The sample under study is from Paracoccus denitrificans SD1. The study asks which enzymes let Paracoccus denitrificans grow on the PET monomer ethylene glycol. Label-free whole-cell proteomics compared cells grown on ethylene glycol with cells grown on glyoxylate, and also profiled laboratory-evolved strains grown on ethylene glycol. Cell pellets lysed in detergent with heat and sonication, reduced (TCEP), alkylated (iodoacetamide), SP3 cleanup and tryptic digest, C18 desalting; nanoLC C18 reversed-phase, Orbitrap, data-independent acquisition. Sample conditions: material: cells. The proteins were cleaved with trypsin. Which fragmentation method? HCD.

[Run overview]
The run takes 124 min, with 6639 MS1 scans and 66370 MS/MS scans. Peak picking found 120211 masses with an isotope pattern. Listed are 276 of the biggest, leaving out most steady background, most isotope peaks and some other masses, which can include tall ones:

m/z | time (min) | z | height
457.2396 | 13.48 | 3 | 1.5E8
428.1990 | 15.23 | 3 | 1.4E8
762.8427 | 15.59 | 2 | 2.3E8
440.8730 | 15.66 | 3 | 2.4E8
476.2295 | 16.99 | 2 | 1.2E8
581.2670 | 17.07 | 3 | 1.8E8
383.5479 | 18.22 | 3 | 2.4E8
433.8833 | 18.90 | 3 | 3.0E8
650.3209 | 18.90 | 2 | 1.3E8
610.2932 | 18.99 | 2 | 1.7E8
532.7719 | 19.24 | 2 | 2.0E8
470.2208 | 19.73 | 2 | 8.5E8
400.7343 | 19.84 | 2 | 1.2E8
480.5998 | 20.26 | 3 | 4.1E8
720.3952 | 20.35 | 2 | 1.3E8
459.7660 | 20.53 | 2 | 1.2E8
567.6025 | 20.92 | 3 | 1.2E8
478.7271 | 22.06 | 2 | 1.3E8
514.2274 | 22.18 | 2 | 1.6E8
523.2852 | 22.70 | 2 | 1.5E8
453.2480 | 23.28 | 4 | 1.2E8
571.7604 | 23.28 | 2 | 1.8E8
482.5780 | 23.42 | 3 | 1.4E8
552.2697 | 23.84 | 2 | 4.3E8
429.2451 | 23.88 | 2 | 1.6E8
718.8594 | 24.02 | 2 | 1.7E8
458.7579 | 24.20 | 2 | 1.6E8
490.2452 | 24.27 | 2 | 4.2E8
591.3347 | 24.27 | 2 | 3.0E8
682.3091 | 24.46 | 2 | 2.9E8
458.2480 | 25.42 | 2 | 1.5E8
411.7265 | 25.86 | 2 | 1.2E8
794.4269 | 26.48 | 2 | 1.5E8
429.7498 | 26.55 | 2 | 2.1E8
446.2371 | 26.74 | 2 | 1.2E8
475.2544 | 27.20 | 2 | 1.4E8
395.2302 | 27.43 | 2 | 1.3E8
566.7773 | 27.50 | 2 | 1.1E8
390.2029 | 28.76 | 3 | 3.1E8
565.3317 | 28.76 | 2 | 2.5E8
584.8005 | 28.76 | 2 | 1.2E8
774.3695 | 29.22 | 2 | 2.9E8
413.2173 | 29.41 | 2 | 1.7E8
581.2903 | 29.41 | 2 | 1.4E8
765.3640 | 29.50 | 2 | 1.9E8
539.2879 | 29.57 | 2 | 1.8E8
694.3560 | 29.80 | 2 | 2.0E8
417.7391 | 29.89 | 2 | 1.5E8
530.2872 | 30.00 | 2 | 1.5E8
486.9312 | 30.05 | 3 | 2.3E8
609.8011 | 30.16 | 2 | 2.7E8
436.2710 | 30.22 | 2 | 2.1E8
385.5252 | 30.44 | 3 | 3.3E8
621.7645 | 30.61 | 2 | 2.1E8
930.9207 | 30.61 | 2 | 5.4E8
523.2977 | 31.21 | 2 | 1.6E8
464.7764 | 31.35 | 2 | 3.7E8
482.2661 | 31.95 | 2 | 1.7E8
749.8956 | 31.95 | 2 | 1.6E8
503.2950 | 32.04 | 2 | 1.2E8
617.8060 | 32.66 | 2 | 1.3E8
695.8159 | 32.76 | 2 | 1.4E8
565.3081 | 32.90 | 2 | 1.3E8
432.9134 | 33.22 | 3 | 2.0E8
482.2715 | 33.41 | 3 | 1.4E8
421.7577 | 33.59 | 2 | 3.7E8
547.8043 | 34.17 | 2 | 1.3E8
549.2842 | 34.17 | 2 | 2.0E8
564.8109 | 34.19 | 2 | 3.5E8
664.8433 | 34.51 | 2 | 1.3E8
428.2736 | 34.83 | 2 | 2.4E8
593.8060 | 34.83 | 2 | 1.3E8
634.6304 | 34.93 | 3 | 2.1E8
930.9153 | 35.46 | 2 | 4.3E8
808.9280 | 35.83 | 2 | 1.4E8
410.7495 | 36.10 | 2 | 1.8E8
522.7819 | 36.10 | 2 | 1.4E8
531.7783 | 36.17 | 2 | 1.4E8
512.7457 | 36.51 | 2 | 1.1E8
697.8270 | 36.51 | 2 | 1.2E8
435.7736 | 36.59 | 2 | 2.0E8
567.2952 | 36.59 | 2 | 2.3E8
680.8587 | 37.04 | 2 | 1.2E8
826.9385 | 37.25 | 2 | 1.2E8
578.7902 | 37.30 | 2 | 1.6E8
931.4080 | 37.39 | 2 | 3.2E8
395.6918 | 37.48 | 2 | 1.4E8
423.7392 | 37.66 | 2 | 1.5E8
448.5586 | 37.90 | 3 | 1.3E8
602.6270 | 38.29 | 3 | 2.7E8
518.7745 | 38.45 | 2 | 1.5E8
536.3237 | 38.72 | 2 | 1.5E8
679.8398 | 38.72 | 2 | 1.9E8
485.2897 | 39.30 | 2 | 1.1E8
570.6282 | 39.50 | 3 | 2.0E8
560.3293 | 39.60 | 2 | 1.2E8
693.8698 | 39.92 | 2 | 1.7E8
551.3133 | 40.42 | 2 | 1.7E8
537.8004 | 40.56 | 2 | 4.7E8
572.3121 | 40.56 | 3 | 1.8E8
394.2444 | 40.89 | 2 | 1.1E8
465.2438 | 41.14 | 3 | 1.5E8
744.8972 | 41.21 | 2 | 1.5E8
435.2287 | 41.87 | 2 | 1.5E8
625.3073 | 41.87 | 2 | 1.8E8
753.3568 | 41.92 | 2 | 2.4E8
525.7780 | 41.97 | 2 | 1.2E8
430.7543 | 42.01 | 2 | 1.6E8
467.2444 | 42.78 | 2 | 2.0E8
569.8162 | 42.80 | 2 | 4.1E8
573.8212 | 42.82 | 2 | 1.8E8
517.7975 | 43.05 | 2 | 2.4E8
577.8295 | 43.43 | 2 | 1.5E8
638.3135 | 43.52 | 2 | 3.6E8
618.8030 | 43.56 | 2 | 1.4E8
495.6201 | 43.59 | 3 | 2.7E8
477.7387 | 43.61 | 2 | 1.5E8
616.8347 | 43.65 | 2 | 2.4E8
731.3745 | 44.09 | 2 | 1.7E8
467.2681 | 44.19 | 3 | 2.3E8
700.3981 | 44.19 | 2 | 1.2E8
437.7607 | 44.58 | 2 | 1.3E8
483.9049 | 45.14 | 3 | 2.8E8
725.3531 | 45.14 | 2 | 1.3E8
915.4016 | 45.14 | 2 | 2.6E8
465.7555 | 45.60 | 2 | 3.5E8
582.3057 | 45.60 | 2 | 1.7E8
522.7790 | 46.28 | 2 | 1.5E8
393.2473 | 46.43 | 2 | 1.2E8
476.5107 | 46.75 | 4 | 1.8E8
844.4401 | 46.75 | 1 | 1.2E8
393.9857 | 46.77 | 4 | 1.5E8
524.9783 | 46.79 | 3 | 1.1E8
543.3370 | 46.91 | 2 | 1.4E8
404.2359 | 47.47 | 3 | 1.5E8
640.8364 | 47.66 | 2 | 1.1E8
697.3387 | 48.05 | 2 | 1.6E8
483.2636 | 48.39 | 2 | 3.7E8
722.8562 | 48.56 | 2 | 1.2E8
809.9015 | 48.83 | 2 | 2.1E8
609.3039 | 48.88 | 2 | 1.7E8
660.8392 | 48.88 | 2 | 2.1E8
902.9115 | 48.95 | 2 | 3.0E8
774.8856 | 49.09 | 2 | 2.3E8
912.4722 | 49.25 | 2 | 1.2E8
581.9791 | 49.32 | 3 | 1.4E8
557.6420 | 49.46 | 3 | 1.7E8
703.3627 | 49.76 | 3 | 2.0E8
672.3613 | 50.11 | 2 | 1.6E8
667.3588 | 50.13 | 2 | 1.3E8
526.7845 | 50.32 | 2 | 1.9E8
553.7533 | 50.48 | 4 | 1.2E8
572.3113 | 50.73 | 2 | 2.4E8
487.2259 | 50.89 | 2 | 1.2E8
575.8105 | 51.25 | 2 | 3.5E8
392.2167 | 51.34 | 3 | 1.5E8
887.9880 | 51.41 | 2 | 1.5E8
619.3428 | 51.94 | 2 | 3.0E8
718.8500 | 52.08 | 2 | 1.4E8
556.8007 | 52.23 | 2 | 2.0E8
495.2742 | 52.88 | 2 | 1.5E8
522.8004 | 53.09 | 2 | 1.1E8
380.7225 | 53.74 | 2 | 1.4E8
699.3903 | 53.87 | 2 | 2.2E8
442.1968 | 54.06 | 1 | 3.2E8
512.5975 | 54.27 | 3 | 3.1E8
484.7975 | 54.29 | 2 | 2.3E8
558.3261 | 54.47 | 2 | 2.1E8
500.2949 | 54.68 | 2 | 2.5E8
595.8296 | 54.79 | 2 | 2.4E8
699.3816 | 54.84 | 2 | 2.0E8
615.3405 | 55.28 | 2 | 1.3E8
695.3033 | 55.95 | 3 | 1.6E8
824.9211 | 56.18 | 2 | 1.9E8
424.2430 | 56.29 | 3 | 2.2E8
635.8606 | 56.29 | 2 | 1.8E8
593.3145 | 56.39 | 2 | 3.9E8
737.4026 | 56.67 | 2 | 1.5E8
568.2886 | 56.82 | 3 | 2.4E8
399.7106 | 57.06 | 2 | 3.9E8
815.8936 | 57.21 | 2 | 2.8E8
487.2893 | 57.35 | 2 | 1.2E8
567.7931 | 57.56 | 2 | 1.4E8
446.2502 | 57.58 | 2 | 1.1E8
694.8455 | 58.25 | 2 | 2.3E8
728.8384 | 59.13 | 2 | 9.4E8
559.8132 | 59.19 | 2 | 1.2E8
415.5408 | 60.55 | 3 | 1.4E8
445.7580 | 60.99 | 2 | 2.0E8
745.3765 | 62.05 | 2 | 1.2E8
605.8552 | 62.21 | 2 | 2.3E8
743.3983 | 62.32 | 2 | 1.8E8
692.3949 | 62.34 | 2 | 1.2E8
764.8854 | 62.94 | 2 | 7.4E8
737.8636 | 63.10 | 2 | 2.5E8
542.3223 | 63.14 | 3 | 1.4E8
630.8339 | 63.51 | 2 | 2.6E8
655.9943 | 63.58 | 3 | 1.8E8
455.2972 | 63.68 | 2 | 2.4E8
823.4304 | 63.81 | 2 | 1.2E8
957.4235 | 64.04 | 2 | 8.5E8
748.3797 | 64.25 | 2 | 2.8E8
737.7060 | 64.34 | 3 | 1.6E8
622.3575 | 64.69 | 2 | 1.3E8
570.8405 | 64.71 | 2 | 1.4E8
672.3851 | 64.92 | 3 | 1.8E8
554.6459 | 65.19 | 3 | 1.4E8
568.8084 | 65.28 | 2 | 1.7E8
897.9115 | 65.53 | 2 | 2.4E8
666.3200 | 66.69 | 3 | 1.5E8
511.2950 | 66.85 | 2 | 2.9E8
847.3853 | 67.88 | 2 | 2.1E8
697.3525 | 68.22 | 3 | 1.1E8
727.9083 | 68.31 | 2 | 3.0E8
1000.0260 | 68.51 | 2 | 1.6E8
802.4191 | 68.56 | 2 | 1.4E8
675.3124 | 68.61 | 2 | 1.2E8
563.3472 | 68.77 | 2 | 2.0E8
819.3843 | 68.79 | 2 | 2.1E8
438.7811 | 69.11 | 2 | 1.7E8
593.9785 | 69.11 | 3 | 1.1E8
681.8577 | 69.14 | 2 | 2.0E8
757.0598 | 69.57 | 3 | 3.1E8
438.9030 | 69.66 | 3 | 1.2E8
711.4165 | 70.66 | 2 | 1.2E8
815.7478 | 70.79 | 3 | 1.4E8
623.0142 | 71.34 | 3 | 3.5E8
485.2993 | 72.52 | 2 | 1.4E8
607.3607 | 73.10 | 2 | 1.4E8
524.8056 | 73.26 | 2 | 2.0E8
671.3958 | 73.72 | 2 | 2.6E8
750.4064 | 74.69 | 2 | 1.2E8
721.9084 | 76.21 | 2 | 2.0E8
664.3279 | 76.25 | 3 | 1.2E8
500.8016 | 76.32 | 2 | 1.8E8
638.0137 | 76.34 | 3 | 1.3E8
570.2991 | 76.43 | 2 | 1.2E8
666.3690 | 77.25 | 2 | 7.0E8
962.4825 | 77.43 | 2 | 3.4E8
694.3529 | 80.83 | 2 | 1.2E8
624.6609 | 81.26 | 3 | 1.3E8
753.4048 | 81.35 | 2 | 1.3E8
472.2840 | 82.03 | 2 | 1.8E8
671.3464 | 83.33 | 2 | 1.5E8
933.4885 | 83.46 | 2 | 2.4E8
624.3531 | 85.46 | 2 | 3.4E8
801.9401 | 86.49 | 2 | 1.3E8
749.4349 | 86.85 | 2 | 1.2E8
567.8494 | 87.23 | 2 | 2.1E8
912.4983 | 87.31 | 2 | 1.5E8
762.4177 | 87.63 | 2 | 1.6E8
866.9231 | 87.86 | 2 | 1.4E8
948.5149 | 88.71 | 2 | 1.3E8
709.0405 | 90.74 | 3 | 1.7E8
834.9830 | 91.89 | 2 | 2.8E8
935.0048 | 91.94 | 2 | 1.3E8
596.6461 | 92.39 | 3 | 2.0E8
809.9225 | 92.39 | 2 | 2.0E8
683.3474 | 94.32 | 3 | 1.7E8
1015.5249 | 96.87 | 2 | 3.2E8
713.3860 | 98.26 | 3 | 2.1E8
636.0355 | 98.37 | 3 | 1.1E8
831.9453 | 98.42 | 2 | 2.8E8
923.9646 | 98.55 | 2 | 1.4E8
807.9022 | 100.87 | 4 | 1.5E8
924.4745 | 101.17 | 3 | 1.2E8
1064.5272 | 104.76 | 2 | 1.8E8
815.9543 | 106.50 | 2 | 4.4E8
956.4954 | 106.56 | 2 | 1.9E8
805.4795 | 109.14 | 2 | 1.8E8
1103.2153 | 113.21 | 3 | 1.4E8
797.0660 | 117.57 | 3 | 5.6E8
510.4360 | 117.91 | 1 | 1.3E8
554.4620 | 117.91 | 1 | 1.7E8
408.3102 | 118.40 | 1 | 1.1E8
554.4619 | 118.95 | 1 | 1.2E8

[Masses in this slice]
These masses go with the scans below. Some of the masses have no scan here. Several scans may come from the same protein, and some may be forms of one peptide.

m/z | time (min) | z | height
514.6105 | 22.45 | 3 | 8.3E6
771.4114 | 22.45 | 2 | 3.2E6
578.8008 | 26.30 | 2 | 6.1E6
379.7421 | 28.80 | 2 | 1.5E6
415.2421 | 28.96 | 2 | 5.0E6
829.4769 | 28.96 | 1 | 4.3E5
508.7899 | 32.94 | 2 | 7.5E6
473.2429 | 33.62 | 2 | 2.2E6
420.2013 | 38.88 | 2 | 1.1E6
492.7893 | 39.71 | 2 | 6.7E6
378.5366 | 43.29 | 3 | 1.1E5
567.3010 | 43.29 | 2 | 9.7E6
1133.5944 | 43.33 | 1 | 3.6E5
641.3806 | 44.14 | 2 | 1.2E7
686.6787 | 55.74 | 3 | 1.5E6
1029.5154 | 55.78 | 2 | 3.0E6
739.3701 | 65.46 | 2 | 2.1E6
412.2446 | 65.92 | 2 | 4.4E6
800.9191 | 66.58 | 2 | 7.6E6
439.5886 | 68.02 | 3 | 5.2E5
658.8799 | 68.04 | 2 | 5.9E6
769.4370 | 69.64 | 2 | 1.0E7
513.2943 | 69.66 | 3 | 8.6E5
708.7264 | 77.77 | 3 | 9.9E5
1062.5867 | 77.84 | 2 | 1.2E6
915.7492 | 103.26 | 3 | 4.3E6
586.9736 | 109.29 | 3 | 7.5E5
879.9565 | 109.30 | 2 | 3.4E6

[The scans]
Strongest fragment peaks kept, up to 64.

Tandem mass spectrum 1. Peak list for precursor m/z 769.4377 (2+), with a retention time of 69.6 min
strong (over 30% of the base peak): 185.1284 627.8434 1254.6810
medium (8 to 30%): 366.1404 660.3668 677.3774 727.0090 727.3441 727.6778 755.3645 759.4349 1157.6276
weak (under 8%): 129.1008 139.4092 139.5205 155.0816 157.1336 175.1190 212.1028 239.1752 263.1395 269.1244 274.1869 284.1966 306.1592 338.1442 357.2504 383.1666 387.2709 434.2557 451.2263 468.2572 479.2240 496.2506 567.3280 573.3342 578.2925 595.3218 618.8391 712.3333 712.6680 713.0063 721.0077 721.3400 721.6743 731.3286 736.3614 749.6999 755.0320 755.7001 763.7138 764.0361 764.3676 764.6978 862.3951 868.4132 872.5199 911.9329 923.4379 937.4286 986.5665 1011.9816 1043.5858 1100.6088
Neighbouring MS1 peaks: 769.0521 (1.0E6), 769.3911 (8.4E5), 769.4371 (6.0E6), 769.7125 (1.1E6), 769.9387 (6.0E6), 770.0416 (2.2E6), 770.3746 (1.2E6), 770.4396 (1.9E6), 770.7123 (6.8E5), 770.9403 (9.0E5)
Fragment ions:
  175.1190 y1 +R
  274.1869 y2 +V
  387.2709 y3 +L
  573.3342 y5 +AD
  660.3668 y6 +S
  759.4349 y7 +V
  872.5199 y8 +L
  986.5665 y9 +N
  1043.5858 y10 +G
  1100.6088 y11 +G
  1157.6276 y12 +G
  1254.6810 y13 +P
  627.8434 y13^2
  677.3774 y14^2 +V
  185.1284 b2 +IA
  284.1966 b3 +V
  618.8391 y13-H2O^2
  157.1336 a2
  155.0816 internal PG
  212.1028 internal PGG
  269.1244 internal PGGG
  383.1666 internal PGGGN
  496.2506 internal PGGGNL
Assignment: IAVPGGGNLVSADLVR (prob. 0.99)

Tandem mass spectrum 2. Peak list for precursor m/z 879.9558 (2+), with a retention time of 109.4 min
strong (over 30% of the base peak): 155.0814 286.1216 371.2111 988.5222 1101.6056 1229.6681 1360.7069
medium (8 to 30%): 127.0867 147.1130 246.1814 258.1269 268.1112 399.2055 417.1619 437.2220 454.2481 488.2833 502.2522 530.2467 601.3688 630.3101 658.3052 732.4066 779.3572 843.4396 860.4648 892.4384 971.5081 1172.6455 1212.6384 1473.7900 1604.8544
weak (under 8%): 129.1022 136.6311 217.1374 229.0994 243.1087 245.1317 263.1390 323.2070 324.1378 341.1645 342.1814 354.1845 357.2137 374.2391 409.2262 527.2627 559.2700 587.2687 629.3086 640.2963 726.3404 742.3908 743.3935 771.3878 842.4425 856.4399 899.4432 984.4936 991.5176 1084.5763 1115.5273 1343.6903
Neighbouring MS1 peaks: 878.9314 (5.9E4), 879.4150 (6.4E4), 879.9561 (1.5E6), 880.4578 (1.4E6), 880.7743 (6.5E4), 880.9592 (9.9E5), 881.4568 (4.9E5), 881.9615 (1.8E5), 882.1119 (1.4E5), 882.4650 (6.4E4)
Fragment ions:
  147.1130 y1 +K
  246.1814 y2 +V
  374.2391 y3 +Q
  488.2833 y4 +N
  601.3688 y5 +L
  732.4066 y6 +M
  860.4648 y7 +Q
  988.5222 y8 +Q
  1101.6056 y9 +L
  1172.6455 y10 +A
  1229.6681 y11 +G
  1360.7069 y12 +M
  1473.7900 y13 +L
  155.0814 b2 +GP
  286.1216 b3 +M
  399.2055 b4 +L
  530.2467 b5 +M
  587.2687 b6 +G
  658.3052 b7 +A
  771.3878 b8 +L
  899.4432 b9 +Q
  129.1022 y1-H2O
  357.2137 y3-NH3
  843.4396 y7-NH3
  1084.5763 y9-NH3
  1212.6384 y11-NH3
  1343.6903 y12-NH3
  268.1112 b3-H2O
  640.2963 b7-H2O
  127.0867 a2
  258.1269 a3
  371.2111 a4
  502.2522 a5
  559.2700 a6
  630.3101 a7
  743.3935 a8
  217.1374 internal ML-CO
  229.0994 internal PM
  243.1087 internal NQ
  245.1317 internal ML
  342.1814 internal PML
Assignment: GPMLMGALQQMLNQVK (prob. 0.99)

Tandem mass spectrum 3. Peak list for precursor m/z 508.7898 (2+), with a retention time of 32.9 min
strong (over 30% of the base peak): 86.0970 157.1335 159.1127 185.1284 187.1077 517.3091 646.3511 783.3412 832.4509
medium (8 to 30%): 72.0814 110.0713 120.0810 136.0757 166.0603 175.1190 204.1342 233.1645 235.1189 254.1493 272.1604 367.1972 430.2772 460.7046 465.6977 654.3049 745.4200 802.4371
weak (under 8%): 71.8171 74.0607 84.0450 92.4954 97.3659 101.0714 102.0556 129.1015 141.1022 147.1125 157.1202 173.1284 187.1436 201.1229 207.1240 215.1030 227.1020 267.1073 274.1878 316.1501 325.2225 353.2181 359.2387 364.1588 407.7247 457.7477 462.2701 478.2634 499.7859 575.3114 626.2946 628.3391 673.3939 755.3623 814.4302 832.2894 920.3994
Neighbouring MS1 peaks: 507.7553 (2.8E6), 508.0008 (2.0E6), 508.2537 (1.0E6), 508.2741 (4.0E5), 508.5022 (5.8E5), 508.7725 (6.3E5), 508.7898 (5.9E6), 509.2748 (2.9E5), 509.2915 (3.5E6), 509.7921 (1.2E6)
Fragment ions:
  175.1190 y1 +R
  274.1878 y2 +V
  430.2772 y4 +GV
  517.3091 y5 +S
  646.3511 y6 +E
  745.4200 y7 +V
  832.4509 y8 +S
  185.1284 b2 +AL
  272.1604 b3 +S
  628.3391 y6-H2O
  407.7247 y8-H2O^2
  254.1493 b3-H2O
  353.2181 b4-H2O
  157.1335 a2
  499.7859 precursor-H2O^2
  159.1127 internal SV-CO
  173.1284 internal LS-CO
  187.1077 internal SV
  201.1229 internal LS
  316.1501 internal SVE
  72.0814 immonium V
  84.0450 immonium E-H2O
  86.0970 immonium L/I
  102.0556 immonium E
Assignment: ALSVESGVVR (prob. 0.99)

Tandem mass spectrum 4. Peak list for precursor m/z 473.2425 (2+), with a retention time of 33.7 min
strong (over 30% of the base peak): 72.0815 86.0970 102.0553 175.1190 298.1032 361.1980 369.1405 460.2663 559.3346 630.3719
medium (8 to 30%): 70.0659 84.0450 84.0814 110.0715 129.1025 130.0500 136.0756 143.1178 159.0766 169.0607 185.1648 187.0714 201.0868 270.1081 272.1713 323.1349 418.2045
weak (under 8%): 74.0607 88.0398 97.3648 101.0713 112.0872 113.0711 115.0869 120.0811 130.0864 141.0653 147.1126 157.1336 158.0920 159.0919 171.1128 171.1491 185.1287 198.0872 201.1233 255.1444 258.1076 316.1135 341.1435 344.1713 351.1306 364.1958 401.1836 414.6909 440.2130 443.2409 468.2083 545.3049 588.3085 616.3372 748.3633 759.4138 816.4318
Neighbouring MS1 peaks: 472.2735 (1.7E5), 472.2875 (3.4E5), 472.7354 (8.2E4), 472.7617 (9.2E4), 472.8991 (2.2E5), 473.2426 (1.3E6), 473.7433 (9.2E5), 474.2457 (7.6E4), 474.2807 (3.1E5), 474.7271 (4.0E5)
Fragment ions:
  175.1190 y1 +R
  361.1980 y2 +W
  460.2663 y3 +V
  559.3346 y4 +V
  630.3719 y5 +A
  759.4138 y6 +E
  816.4318 y7 +G
  187.0714 b2 +EG
  316.1135 b3 +E
  158.0920 y1-NH3
  344.1713 y2-NH3
  443.2409 y3-NH3
  169.0607 b2-H2O
  298.1032 b3-H2O
  369.1405 b4-H2O
  468.2083 b5-H2O
  102.0553 a1
  159.0766 a2
  143.1178 internal AV-CO
  171.1128 internal AV
  201.0868 internal EA
  258.1076 internal GEA
  72.0815 immonium V
  84.0450 immonium E-H2O
  112.0872 immonium R-NH3
  159.0919 immonium W
Assignment: EGEAVVWR (prob. 0.99)

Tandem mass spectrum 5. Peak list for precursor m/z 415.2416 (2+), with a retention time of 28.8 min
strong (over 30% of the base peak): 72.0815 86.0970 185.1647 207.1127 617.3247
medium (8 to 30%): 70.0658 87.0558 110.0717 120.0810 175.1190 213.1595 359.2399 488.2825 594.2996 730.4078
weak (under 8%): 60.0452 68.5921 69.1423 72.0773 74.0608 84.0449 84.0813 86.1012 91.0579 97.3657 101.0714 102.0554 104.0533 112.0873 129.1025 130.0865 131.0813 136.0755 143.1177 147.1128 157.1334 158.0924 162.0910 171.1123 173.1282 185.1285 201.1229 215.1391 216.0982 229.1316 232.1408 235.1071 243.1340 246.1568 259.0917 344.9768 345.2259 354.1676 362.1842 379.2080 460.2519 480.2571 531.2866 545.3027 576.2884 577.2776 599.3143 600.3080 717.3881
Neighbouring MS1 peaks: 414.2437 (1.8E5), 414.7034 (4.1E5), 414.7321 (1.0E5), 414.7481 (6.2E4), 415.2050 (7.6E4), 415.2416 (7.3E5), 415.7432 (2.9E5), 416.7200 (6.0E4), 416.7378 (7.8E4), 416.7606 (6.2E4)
Fragment ions:
  175.1190 y1 +R
  246.1568 y2 +A
  359.2399 y3 +L
  488.2825 y4 +E
  617.3247 y5 +E
  730.4078 y6 +L
  213.1595 b2 +VL
  158.0924 y1-NH3
  229.1316 y2-NH3
  599.3143 y5-H2O
  185.1647 a2
  157.1334 internal LA-CO
  185.1285 internal LA
  215.1391 internal LE-CO
  243.1340 internal LE
  259.0917 internal EE
  72.0815 immonium V
  84.0449 immonium E-H2O
  86.0970 immonium L/I
  102.0554 immonium E
  112.0873 immonium R-NH3
Assignment: VLEELAR (prob. 0.98)

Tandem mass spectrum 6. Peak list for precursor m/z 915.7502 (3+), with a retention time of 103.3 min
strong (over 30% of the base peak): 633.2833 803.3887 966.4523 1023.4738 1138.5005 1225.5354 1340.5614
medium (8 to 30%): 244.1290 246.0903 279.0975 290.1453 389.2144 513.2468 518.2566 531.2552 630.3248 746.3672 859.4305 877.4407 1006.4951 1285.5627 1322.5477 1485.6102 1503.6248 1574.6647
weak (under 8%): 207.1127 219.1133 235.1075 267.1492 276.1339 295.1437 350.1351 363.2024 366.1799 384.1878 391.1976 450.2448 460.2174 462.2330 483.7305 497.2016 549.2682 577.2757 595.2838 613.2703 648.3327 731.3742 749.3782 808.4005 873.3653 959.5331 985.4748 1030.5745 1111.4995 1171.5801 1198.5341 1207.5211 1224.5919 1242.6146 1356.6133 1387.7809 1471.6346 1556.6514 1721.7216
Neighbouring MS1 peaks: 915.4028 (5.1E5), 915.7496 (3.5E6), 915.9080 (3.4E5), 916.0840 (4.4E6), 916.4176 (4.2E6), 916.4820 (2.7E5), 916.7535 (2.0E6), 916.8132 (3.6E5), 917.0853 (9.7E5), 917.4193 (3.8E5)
Fragment ions: -
Assignment: unknown

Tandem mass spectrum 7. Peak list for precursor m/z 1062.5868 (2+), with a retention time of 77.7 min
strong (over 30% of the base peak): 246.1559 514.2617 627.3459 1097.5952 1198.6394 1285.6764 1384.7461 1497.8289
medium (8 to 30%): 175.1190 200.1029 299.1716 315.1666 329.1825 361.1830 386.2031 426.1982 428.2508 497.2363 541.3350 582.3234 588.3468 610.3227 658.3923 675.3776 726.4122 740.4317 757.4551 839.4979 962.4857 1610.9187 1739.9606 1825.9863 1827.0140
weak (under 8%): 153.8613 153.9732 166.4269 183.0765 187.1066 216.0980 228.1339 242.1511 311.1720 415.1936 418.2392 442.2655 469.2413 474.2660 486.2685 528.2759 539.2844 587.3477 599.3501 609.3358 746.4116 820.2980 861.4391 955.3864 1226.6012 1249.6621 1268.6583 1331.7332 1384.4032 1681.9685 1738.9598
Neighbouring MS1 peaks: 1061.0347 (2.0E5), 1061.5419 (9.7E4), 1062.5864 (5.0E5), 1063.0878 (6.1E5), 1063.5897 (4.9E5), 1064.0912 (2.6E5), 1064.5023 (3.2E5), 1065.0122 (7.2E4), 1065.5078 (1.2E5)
Fragment ions:
  175.1190 y1 +R
  246.1559 y2 +A
  361.1830 y3 +D
  474.2660 y4 +I
  587.3477 y5 +L
  658.3923 y6 +A
  757.4551 y7 +V
  1097.5952 y10 +PQD
  1198.6394 y11 +T
  1285.6764 y12 +S
  1384.7461 y13 +V
  1497.8289 y14 +I
  1610.9187 y15 +I
  1738.9598 y17 +GA
  1825.9863 y18 +S
  200.1029 b2 +AQ
  299.1716 b3 +V
  386.2031 b4 +S
  514.2617 b6 +GA
  627.3459 b7 +I
  740.4317 b8 +I
  839.4979 b9 +V
  1268.6583 y12-NH3
  183.0765 b2-NH3
  426.1982 b5-NH3
  497.2363 b6-NH3
  609.3358 b7-H2O
  610.3227 b7-NH3
  486.2685 a6
  599.3501 a7
  187.1066 internal VS
  216.0980 internal SGA
  228.1339 internal QV
  242.1511 internal GAI
  315.1666 internal QVS
  329.1825 internal SGAI
  1739.9606 y17 13C
Assignment: AQVSGAIIVSTPQDVALIDAR (prob. 0.99)

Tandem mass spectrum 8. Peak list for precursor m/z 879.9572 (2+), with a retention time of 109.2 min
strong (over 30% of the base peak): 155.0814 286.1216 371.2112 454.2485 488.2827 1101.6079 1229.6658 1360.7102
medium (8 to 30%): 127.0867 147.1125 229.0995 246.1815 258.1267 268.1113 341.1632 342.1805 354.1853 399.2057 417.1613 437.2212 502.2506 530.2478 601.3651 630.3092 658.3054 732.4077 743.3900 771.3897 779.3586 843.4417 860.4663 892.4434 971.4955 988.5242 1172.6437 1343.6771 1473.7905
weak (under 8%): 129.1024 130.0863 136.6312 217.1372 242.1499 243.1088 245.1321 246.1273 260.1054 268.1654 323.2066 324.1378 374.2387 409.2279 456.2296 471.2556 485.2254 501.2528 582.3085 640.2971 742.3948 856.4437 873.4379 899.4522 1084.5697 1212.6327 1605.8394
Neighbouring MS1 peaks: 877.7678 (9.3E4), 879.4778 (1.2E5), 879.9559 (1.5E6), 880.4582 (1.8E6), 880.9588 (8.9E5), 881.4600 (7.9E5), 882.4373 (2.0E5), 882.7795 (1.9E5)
The same precursor as scan 2 and at about the same time. Recurring here: scan 2's y6, y7, y8, y9, y10, y11, y12 and y13.
Fragment ions:
  147.1125 y1 +K
  246.1815 y2 +V
  374.2387 y3 +Q
  488.2827 y4 +N
  601.3651 y5 +L
  732.4077 y6 +M
  860.4663 y7 +Q
  988.5242 y8 +Q
  1101.6079 y9 +L
  1172.6437 y10 +A
  1229.6658 y11 +G
  1360.7102 y12 +M
  1473.7905 y13 +L
  155.0814 b2 +GP
  286.1216 b3 +M
  399.2057 b4 +L
  530.2478 b5 +M
  658.3054 b7 +GA
  771.3897 b8 +L
  899.4522 b9 +Q
  129.1024 y1-H2O
  130.0863 y1-NH3
  471.2556 y4-NH3
  843.4417 y7-NH3
  971.4955 y8-NH3
  1212.6327 y11-NH3
  1343.6771 y12-NH3
  268.1113 b3-H2O
  640.2971 b7-H2O
  127.0867 a2
  258.1267 a3
  371.2112 a4
  502.2506 a5
  630.3092 a7
  743.3900 a8
  217.1372 internal ML-CO
  229.0995 internal PM
  242.1499 internal LQ
  243.1088 internal NQ
  245.1321 internal ML
  260.1054 internal QM
Assignment: GPMLMGALQQMLNQVK (prob. 0.99)

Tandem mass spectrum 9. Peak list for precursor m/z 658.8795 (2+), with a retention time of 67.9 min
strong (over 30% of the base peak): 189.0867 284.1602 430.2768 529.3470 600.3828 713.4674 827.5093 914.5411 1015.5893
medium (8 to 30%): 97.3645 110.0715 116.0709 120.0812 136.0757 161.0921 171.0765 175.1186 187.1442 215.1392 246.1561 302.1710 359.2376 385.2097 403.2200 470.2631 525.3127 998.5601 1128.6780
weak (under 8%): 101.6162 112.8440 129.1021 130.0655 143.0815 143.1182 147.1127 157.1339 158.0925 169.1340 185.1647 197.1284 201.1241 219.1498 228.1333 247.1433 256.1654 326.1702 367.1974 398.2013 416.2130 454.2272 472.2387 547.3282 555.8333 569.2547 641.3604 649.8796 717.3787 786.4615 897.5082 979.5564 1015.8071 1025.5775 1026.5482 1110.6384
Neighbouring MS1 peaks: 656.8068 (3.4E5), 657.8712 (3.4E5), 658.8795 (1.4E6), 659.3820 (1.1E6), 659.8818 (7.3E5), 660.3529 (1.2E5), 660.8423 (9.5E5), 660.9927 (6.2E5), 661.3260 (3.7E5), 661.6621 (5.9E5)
Fragment ions:
  175.1186 y1 +R
  246.1561 y2 +A
  359.2376 y3 +L
  430.2768 y4 +A
  529.3470 y5 +V
  600.3828 y6 +A
  713.4674 y7 +L
  827.5093 y8 +N
  914.5411 y9 +S
  1015.5893 y10 +T
  1128.6780 y11 +L
  189.0867 b2 +ST
  302.1710 b3 +L
  403.2200 b4 +T
  717.3787 b7 +SNL
  158.0925 y1-NH3
  897.5082 y9-NH3
  998.5601 y10-NH3
  555.8333 y11-H2O^2
  171.0765 b2-H2O
  284.1602 b3-H2O
  385.2097 b4-H2O
  472.2387 b5-H2O
  161.0921 a2
  649.8796 precursor-H2O^2
  187.1442 internal TL-CO
  197.1284 internal TL-H2O
  215.1392 internal TL
  228.1333 internal NL
  256.1654 internal ALA
  416.2130 internal LTSN
Assignment: STLTSNLAVALAR (prob. 0.99)

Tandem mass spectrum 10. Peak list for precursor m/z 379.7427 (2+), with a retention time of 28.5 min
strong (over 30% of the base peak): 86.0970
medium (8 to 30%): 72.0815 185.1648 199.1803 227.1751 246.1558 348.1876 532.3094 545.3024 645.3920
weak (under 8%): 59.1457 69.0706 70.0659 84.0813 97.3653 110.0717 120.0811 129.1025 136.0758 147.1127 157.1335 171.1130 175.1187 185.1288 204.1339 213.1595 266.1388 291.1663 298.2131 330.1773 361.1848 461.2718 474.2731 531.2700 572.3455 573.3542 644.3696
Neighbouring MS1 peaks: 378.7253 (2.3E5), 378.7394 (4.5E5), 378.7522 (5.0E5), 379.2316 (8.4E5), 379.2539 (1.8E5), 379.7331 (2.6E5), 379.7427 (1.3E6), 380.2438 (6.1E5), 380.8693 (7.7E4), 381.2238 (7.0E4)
Fragment ions:
  147.1127 y1 +K
  204.1339 y2 +G
  291.1663 y3 +S
  348.1876 y4 +G
  461.2718 y5 +I
  532.3094 y6 +A
  645.3920 y7 +L
  227.1751 b2 +IL
  298.2131 b3 +A
  129.1025 y1-H2O
  330.1773 y4-H2O
  199.1803 a2
  157.1335 internal LA-CO
  171.1130 internal IG
  185.1288 internal LA
  84.0813 immonium K-NH3
  86.0970 immonium L/I
Assignment: ILAIGSGK (prob. 0.99)

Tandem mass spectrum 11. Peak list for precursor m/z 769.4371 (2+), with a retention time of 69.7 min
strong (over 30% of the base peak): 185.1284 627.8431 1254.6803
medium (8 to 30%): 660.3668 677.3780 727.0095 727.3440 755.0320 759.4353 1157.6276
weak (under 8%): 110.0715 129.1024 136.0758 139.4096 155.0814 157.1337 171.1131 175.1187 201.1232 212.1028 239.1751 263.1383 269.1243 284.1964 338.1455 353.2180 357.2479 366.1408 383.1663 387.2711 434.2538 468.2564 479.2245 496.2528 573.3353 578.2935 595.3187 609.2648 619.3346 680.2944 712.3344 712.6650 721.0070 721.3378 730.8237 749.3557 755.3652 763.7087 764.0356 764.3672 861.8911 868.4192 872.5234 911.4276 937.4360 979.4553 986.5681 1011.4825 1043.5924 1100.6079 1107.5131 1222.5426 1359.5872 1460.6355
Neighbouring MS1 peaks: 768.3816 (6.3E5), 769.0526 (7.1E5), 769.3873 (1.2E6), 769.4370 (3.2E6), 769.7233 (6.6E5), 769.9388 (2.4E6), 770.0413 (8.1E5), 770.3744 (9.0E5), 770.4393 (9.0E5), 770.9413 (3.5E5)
Same precursor as scan 1 and at about the same time. Shared peaks include that scan's y8, y9, y10, y11, y12, y13, y13^2 and y14^2.
Fragment ions:
  175.1187 y1 +R
  387.2711 y3 +LV
  573.3353 y5 +AD
  660.3668 y6 +S
  759.4353 y7 +V
  872.5234 y8 +L
  986.5681 y9 +N
  1043.5924 y10 +G
  1100.6079 y11 +G
  1157.6276 y12 +G
  1254.6803 y13 +P
  627.8431 y13^2
  677.3780 y14^2 +V
  185.1284 b2 +IA
  284.1964 b3 +V
  619.3346 y13-NH3^2
  157.1337 a2
  155.0814 internal PG
  212.1028 internal PGG
  269.1243 internal PGGG
  383.1663 internal PGGGN
  496.2528 internal PGGGNL
Assignment: IAVPGGGNLVSADLVR (prob. 0.99)
Looks chimeric with: IGITVVYVTHDQGEALTMSDR, 3+, precursor 769.06. Ions: b2 171.1131, y5 609.2648, y9 979.4553, y10 1107.5131, y11 1222.5426, y12 1359.5872, y13 1460.6355

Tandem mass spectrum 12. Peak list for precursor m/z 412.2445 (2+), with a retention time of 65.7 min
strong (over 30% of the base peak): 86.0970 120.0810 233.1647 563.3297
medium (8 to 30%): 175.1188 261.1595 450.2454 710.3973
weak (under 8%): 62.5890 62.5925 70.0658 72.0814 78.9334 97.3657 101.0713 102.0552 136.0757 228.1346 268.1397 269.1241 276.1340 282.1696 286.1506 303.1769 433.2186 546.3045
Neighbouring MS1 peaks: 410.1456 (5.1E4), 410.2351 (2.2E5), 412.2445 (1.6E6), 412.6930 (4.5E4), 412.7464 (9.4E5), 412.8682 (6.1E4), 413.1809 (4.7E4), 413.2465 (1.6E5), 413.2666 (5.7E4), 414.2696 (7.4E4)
Fragment ions: -
Assignment: no reliable match

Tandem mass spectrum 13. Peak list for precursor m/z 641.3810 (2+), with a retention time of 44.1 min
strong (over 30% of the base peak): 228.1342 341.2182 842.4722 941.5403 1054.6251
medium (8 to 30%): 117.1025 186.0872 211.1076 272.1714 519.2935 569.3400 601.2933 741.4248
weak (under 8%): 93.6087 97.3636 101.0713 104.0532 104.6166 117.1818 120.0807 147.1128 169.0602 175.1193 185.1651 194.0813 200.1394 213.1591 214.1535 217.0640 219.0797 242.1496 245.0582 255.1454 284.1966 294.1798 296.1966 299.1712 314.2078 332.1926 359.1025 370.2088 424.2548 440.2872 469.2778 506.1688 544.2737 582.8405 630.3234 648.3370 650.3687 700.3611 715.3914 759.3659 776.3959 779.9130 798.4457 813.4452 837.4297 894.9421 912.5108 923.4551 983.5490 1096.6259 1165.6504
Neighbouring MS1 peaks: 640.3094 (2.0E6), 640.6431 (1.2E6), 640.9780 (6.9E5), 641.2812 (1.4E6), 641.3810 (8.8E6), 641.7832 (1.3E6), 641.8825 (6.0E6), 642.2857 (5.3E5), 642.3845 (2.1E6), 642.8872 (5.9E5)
Fragment ions:
  175.1193 y1 +R
  272.1714 y2 +P
  569.3400 y5 +PTV
  741.4248 y7 +TA
  842.4722 y8 +T
  941.5403 y9 +V
  1054.6251 y10 +I
  228.1342 b2 +VQ
  341.2182 b3 +I
  440.2872 b4 +V
  255.1454 y2-NH3
  1165.6504 y11-NH3
  582.8405 y11-H2O^2
  211.1076 b2-NH3
  200.1394 a2
  185.1651 internal IV-CO
  213.1591 internal IV
  214.1535 internal QI-CO
  242.1496 internal QI
  296.1966 internal IVT-H2O
  314.2078 internal IVT
  101.0713 immonium Q
Assignment: VQIVTTAPTVPR (prob. 0.99)

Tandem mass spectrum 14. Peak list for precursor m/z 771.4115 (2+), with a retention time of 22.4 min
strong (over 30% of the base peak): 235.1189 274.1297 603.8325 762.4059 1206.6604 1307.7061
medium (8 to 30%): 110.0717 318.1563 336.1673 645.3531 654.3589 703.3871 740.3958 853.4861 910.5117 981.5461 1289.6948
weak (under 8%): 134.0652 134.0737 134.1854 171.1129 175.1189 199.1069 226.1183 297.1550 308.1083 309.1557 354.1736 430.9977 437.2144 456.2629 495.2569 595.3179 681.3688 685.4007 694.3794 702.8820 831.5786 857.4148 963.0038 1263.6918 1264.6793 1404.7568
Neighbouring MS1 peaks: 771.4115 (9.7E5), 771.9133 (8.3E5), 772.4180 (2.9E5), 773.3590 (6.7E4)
Fragment ions:
  175.1189 y1 +R
  685.4007 y7
  853.4861 y9 +PA
  910.5117 y10 +G
  981.5461 y11 +A
  1206.6604 y13 +PQ
  603.8325 y13^2
  1307.7061 y14 +T
  654.3589 y14^2
  1404.7568 y15 +P
  702.8820 y15^2
  235.1189 b2 +HP
  336.1673 b3 +T
  595.3179 y13-NH3^2
  1289.6948 y14-H2O
  645.3531 y14-H2O^2
  318.1563 b3-H2O
  762.4059 precursor-H2O^2
  171.1129 internal VA
  199.1069 internal PT
  226.1183 internal PQ
  297.1550 internal PQA
  495.2569 internal PTPQA
  110.0717 immonium H
  703.3871 y15^2 13C
Assignment: HPTPQAGPAPVSGVAR (prob. 0.99)

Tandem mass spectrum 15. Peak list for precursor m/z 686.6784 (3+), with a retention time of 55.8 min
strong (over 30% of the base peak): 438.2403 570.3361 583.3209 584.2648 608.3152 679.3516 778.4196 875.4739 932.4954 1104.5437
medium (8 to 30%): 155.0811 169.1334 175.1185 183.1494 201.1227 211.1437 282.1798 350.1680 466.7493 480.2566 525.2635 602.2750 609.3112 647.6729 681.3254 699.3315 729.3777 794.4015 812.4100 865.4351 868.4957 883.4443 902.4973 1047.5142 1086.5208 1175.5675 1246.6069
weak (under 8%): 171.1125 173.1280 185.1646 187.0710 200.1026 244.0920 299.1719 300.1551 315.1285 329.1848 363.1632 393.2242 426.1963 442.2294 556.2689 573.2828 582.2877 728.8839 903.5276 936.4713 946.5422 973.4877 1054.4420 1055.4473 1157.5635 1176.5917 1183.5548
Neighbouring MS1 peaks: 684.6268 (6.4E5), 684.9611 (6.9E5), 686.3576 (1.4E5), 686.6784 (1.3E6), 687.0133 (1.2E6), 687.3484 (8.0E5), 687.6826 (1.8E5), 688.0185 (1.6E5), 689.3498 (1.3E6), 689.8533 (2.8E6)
Fragment ions:
  175.1185 y1 +R
  393.2242 y3 +FA
  480.2566 y4 +S
  608.3152 y5 +Q
  679.3516 y6 +A
  778.4196 y7 +V
  875.4739 y8 +P
  438.2403 y8^2
  932.4954 y9 +G
  466.7493 y9^2
  1047.5142 y10 +D
  1104.5437 y11 +G
  1175.5675 y12 +A
  1246.6069 y13 +A
  728.8839 y15^2 +PI
  201.1227 b2 +LS
  602.2750 b7
  699.3315 b8 +P
  812.4100 b9 +I
  883.4443 b10 +A
  1183.5548 b14
  1086.5208 y11-H2O
  1157.5635 y12-H2O
  426.1963 b5-H2O
  584.2648 b7-H2O
  681.3254 b8-H2O
  794.4015 b9-H2O
  865.4351 b10-H2O
  936.4713 b11-H2O
  173.1280 a2
  155.0811 internal GP
  171.1125 internal VA
  183.1494 internal PI-CO
  187.0710 internal DA
  200.1026 internal AQ
  211.1437 internal PI
  244.0920 internal GDA
  282.1798 internal PIA
  299.1719 internal VAQ
  315.1285 internal AAGD
  363.1632 internal QSF
  525.2635 internal PIAAGD
Assignment: LSGDAGTPIAAGDGPVAQSFAR (prob. 0.99)

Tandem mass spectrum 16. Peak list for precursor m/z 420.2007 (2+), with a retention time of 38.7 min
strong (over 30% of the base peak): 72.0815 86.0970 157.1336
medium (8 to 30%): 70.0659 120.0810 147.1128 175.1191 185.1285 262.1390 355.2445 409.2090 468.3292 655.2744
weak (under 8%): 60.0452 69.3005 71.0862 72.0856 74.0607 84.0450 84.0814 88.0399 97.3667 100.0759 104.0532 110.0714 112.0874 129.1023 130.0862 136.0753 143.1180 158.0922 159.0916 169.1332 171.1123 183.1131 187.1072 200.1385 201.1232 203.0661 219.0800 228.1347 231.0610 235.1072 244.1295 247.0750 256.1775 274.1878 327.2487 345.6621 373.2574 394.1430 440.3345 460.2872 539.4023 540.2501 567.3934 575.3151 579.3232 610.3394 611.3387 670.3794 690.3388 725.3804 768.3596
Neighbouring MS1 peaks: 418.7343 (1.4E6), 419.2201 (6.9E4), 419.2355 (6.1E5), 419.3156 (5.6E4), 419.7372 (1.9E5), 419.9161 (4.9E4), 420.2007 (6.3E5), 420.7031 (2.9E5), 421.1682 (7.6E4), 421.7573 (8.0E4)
Fragment ions:
  147.1128 y1 +K
  262.1390 y2 +D
  409.2090 y3 +F
  540.2501 y4 +M
  655.2744 y5 +D
  768.3596 y6 +I
  185.1285 b2 +AI
  129.1023 y1-H2O
  130.0862 y1-NH3
  244.1295 y2-H2O
  157.1336 a2
  219.0800 internal DM-CO
  247.0750 internal DM
  394.1430 internal DMF
  84.0814 immonium K-NH3
  86.0970 immonium L/I
  88.0399 immonium D
  104.0532 immonium M
  120.0810 immonium F
Assignment: AIDMFDK (prob. 0.99)

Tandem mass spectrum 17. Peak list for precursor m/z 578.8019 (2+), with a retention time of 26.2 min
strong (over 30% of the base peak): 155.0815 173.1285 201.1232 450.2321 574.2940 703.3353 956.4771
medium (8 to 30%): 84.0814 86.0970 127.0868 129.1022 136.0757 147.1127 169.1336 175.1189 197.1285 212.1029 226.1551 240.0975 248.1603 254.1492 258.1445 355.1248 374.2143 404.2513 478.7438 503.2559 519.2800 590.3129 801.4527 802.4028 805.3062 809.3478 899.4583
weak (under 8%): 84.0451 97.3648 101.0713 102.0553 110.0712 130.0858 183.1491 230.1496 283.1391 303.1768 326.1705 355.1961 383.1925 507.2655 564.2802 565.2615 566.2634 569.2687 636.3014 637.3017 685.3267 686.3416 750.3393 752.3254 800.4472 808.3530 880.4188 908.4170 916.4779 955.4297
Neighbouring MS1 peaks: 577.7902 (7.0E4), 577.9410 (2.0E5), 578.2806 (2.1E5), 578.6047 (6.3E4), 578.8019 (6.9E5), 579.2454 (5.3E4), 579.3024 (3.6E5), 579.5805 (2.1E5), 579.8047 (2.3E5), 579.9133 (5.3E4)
Fragment ions:
  175.1189 y1 +R
  303.1768 y2 +Q
  374.2143 y3 +A
  503.2559 y4 +E
  574.2940 y5 +A
  703.3353 y6 +E
  802.4028 y7 +V
  899.4583 y8 +P
  450.2321 y8^2
  956.4771 y9 +G
  478.7438 y9^2
  201.1232 b2 +SL
  258.1445 b3 +G
  355.1961 b4 +P
  685.3267 y6-H2O
  173.1285 a2
  230.1496 a3
  127.0868 internal GP-CO
  155.0815 internal GP
  169.1336 internal PV-CO
  197.1285 internal PV
  254.1492 internal GPV
  326.1705 internal PVE
  383.1925 internal GPVE
  84.0451 immonium E-H2O
  86.0970 immonium L/I
  101.0713 immonium Q
  102.0553 immonium E
Assignment: SLGPVEAEAQR (prob. 0.99)

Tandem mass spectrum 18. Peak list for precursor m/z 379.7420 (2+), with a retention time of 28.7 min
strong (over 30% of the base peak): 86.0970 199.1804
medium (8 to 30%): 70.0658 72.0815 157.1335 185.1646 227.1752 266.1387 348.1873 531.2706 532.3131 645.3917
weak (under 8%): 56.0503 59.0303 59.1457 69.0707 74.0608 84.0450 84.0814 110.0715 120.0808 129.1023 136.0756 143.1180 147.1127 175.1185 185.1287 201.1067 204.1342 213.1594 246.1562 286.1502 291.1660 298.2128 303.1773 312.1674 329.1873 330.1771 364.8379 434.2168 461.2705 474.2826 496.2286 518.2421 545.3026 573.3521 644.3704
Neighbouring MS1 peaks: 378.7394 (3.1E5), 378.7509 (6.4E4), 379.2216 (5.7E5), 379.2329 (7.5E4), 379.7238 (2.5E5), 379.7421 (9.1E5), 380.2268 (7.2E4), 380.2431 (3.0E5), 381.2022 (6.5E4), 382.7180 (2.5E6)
The same precursor as scan 10 and at about the same time. The peaks in common include that scan's b3, y1, y2, y3, y4, y5, y6 and y7.
Fragment ions:
  147.1127 y1 +K
  204.1342 y2 +G
  291.1660 y3 +S
  348.1873 y4 +G
  461.2705 y5 +I
  532.3131 y6 +A
  645.3917 y7 +L
  227.1752 b2 +IL
  298.2128 b3 +A
  129.1023 y1-H2O
  330.1771 y4-H2O
  199.1804 a2
  157.1335 internal LA-CO
  185.1287 internal LA
  84.0814 immonium K-NH3
  86.0970 immonium L/I
Assignment: ILAIGSGK (prob. 0.99)

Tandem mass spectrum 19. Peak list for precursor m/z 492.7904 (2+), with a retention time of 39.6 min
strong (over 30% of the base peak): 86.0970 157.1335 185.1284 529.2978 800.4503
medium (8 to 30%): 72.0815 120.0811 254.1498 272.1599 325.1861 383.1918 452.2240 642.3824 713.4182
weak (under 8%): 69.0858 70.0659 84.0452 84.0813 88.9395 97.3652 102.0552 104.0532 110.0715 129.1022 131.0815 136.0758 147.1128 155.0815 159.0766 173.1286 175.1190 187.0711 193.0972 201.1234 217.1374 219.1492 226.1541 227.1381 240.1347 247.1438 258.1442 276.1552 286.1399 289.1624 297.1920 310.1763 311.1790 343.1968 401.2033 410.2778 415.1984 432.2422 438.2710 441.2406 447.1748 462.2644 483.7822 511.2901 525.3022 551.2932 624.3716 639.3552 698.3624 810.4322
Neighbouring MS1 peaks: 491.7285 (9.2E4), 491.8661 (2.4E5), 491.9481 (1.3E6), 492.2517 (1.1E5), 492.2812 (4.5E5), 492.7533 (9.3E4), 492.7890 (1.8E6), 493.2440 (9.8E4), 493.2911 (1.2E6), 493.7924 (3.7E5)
Fragment ions:
  147.1128 y1 +K
  276.1552 y2 +E
  432.2422 y4 +GV
  529.2978 y5 +P
  642.3824 y6 +L
  713.4182 y7 +A
  800.4503 y8 +S
  185.1284 b2 +AL
  272.1599 b3 +S
  343.1968 b4 +A
  129.1022 y1-H2O
  258.1442 y2-H2O
  511.2901 y5-H2O
  624.3716 y6-H2O
  254.1498 b3-H2O
  325.1861 b4-H2O
  438.2710 b5-H2O
  157.1335 a2
  483.7822 precursor-H2O^2
  131.0815 internal SA-CO
  155.0815 internal PG
  159.0766 internal SA
  173.1286 internal LS-CO
  201.1234 internal LS
  383.1918 internal PGVE
  70.0659 immonium P
  72.0815 immonium V
  84.0452 immonium E-H2O
  84.0813 immonium K-NH3
  86.0970 immonium L/I
  102.0552 immonium E
Assignment: ALSALPGVEK (prob. 0.99)
Looks chimeric with: EGVFVYGGR, 2+, precursor 492.25. Ions: y1 175.1190, b2 187.0711, b3 286.1399, y3 289.1624, y4 452.2240, y5 551.2932, y6 698.3624

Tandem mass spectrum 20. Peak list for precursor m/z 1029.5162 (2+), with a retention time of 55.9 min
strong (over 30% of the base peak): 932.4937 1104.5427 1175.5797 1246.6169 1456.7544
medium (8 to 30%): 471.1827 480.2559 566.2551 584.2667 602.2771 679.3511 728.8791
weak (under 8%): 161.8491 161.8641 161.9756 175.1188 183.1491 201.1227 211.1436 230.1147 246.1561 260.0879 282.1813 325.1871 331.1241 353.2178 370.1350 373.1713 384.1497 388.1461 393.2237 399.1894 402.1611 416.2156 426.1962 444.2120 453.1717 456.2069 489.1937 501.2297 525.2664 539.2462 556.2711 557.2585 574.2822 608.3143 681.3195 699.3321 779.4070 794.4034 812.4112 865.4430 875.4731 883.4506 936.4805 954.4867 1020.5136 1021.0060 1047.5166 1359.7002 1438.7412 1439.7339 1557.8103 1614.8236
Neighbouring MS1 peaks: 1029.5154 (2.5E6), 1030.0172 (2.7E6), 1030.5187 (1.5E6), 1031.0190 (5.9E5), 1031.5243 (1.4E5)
Same neutral mass as scan 15, in a different charge state and at about the same time. Recurring here: scan 15's y6, y8, y9, y10, y11, y12, y13 and y15^2.
Fragment ions:
  175.1188 y1 +R
  246.1561 y2 +A
  393.2237 y3 +F
  480.2559 y4 +S
  608.3143 y5 +Q
  679.3511 y6 +A
  875.4731 y8 +PV
  932.4937 y9 +G
  1047.5166 y10 +D
  1104.5427 y11 +G
  1175.5797 y12 +A
  1246.6169 y13 +A
  1359.7002 y14 +I
  1456.7544 y15 +P
  728.8791 y15^2
  1557.8103 y16 +T
  779.4070 y16^2
  1614.8236 y17 +G
  201.1227 b2 +LS
  373.1713 b4 +GD
  444.2120 b5 +A
  501.2297 b6 +G
  602.2771 b7 +T
  699.3321 b8 +P
  812.4112 b9 +I
  883.4506 b10 +A
  954.4867 b11 +A
  1438.7412 y15-H2O
  1439.7339 y15-NH3
  426.1962 b5-H2O
  584.2667 b7-H2O
  681.3195 b8-H2O
  794.4034 b9-H2O
  865.4430 b10-H2O
  936.4805 b11-H2O
  416.2156 a5
  574.2822 a7
  1020.5136 precursor-H2O^2
  1021.0060 precursor-NH3^2
  183.1491 internal PI-CO
  211.1436 internal PI
  230.1147 internal AGT
  260.0879 internal SGD
  282.1813 internal PIA
  325.1871 internal GPVA
  331.1241 internal SGDA
  353.2178 internal PIAA
  525.2664 internal PIAAGD
Assignment: LSGDAGTPIAAGDGPVAQSFAR (prob. 0.99)

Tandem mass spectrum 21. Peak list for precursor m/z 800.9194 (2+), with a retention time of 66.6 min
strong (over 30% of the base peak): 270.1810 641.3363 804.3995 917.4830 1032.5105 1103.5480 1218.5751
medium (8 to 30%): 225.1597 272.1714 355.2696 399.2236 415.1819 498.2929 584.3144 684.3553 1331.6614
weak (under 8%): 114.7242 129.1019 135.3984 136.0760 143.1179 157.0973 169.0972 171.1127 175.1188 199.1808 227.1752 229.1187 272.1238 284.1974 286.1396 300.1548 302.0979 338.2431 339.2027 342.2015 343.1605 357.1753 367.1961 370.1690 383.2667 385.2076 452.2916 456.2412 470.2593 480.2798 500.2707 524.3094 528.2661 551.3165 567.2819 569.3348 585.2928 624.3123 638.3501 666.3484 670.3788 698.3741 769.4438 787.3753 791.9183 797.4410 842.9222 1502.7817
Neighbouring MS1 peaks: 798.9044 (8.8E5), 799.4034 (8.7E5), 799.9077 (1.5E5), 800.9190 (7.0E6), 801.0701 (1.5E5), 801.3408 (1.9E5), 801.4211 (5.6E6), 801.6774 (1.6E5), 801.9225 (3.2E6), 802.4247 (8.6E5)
Fragment ions:
  175.1188 y1 +R
  272.1714 y2 +P
  584.3144 y5 +PSQ
  641.3363 y6 +G
  804.3995 y7 +Y
  917.4830 y8 +I
  1032.5105 y9 +D
  1103.5480 y10 +A
  1218.5751 y11 +D
  1331.6614 y12 +L
  157.0973 b2 +VG
  270.1810 b3 +L
  383.2667 b4 +L
  498.2929 b5 +D
  569.3348 b6 +A
  684.3553 b7 +D
  797.4410 b8 +I
  624.3123 y6-NH3
  787.3753 y7-NH3
  480.2798 b5-H2O
  551.3165 b6-H2O
  666.3484 b7-H2O
  129.1019 a2
  355.2696 a4
  769.4438 a8
  791.9183 precursor-H2O^2
  143.1179 internal GL-CO
  171.1127 internal GL
  199.1808 internal LL-CO
  227.1752 internal LL
  229.1187 internal LD
  284.1974 internal GLL
  300.1548 internal LDA
  302.0979 internal DAD
  342.2015 internal LLD
  370.1690 internal GPSQ
  399.2236 internal GLLD
  415.1819 internal LDAD
  136.0760 immonium Y
Assignment: VGLLDADIYGPSQPR (prob. 0.99)

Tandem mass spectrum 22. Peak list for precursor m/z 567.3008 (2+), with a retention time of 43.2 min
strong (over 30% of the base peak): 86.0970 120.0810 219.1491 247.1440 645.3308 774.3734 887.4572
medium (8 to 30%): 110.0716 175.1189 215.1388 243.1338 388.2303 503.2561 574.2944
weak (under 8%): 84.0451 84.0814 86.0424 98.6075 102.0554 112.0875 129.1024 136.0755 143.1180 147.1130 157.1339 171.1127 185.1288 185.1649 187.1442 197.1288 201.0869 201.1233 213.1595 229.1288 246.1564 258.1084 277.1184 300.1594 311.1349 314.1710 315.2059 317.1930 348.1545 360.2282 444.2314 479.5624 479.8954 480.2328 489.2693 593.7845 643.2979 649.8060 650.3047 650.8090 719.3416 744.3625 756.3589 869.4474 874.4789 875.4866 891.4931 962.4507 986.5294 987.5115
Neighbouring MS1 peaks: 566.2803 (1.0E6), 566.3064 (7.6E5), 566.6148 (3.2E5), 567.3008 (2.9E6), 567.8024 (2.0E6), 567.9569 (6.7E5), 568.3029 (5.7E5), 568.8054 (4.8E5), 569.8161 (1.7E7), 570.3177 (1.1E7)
Fragment ions:
  175.1189 y1 +R
  246.1564 y2 +A
  317.1930 y3 +A
  388.2303 y4 +A
  503.2561 y5 +D
  574.2944 y6 +A
  645.3308 y7 +A
  774.3734 y8 +E
  887.4572 y9 +I
  444.2314 y9^2
  986.5294 y10 +V
  247.1440 b2 +FV
  360.2282 b3 +I
  489.2693 b4 +E
  229.1288 y2-NH3
  756.3589 y8-H2O
  869.4474 y9-H2O
  219.1491 a2
  185.1649 internal VI-CO
  201.0869 internal EA
  213.1595 internal VI
  215.1388 internal IE-CO
  243.1338 internal IE
  258.1084 internal AAD
  314.1710 internal IEA
  84.0451 immonium E-H2O
  86.0970 immonium L/I
  102.0554 immonium E
  112.0875 immonium R-NH3
  120.0810 immonium F
Assignment: FVIEAADAAAR (prob. 0.99)

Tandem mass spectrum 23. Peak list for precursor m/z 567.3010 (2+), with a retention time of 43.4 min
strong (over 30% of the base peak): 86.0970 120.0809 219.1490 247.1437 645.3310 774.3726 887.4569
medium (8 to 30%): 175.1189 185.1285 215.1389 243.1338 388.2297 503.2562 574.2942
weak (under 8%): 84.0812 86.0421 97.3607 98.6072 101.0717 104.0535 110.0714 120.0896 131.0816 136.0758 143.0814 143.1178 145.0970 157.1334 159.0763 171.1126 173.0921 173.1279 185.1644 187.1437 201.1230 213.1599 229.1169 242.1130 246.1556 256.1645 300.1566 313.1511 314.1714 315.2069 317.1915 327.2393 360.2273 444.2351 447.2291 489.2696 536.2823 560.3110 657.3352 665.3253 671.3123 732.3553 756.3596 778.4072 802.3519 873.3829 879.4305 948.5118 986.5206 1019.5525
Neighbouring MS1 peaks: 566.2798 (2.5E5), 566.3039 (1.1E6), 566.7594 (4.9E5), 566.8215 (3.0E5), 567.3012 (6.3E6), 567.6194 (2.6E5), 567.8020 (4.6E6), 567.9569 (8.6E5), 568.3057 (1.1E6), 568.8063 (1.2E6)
Same precursor as scan 22 and at about the same time. Recurring here: scan 22's y4, y5, y6, y7, y8, y9, y9^2 and y10.
Fragment ions:
  175.1189 y1 +R
  246.1556 y2 +A
  317.1915 y3 +A
  388.2297 y4 +A
  503.2562 y5 +D
  574.2942 y6 +A
  645.3310 y7 +A
  774.3726 y8 +E
  887.4569 y9 +I
  444.2351 y9^2
  986.5206 y10 +V
  247.1437 b2 +FV
  360.2273 b3 +I
  489.2696 b4 +E
  560.3110 b5 +A
  756.3596 y8-H2O
  219.1490 a2
  143.0814 internal AA
  185.1644 internal VI-CO
  213.1599 internal VI
  215.1389 internal IE-CO
  243.1338 internal IE
  314.1714 internal IEA
  86.0970 immonium L/I
  120.0809 immonium F
Assignment: FVIEAADAAAR (prob. 0.99)

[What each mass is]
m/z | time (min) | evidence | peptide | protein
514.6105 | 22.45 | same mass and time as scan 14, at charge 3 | HPTPQAGPAPVSGVAR | Iron-sulfur cluster carrier protein (A1AZJ9)
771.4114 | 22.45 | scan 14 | HPTPQAGPAPVSGVAR | Iron-sulfur cluster carrier protein (A1AZJ9)
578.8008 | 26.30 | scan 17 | SLGPVEAEAQR | Iron-sulfur cluster carrier protein (A1AZJ9)
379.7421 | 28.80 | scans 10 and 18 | ILAIGSGK | Iron-sulfur cluster carrier protein (A1AZJ9)
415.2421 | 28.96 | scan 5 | VLEELAR | Iron-sulfur cluster carrier protein (A1AZJ9)
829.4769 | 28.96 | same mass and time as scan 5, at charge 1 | VLEELAR | Iron-sulfur cluster carrier protein (A1AZJ9)
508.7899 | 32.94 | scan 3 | ALSVESGVVR | Iron-sulfur cluster carrier protein (A1AZJ9)
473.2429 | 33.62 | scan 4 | EGEAVVWR | Iron-sulfur cluster carrier protein (A1AZJ9)
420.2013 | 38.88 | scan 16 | AIDMFDK | Iron-sulfur cluster carrier protein (A1AZJ9)
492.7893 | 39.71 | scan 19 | ALSALPGVEK | Iron-sulfur cluster carrier protein (A1AZJ9)
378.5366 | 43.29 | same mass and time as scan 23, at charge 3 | FVIEAADAAAR | Iron-sulfur cluster carrier protein (A1AZJ9)
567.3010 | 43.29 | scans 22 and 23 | FVIEAADAAAR | Iron-sulfur cluster carrier protein (A1AZJ9)
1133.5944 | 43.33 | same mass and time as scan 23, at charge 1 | FVIEAADAAAR | Iron-sulfur cluster carrier protein (A1AZJ9)
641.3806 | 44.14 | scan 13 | VQIVTTAPTVPR | Iron-sulfur cluster carrier protein (A1AZJ9)
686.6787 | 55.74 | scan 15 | LSGDAGTPIAAGDGPVAQSFAR | Iron-sulfur cluster carrier protein (A1AZJ9)
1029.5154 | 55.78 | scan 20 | LSGDAGTPIAAGDGPVAQSFAR | Iron-sulfur cluster carrier protein (A1AZJ9)
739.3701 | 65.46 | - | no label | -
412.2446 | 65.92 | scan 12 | no label | -
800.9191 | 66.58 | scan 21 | VGLLDADIYGPSQPR | Iron-sulfur cluster carrier protein (A1AZJ9)
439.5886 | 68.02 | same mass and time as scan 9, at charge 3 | STLTSNLAVALAR | Iron-sulfur cluster carrier protein (A1AZJ9)
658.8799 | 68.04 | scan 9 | STLTSNLAVALAR | Iron-sulfur cluster carrier protein (A1AZJ9)
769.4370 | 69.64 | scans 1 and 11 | IAVPGGGNLVSADLVR | Iron-sulfur cluster carrier protein (A1AZJ9)
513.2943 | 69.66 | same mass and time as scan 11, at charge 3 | IAVPGGGNLVSADLVR | Iron-sulfur cluster carrier protein (A1AZJ9)
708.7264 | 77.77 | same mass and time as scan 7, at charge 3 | AQVSGAIIVSTPQDVALIDAR | Iron-sulfur cluster carrier protein (A1AZJ9)
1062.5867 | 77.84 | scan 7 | AQVSGAIIVSTPQDVALIDAR | Iron-sulfur cluster carrier protein (A1AZJ9)
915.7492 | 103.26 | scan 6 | no label | -
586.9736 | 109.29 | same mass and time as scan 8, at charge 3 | GPMLMGALQQMLNQVK | Iron-sulfur cluster carrier protein (A1AZJ9)
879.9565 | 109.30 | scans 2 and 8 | GPMLMGALQQMLNQVK | Iron-sulfur cluster carrier protein (A1AZJ9)

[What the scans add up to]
- Scans 1, 2, 3, 4, 5, 7, 8, 9, 10, 11, 13, 14, 15, 16, 17, 18, 19, 20, 21, 22 and 23: 16 peptides of Iron-sulfur cluster carrier protein (Pden_0581, A1AZJ9). These scans cover residues 8-84, 108-131, 137-149, 154-168, 203-226, 252-272, 274-280 and 335-356 of its 367 residues.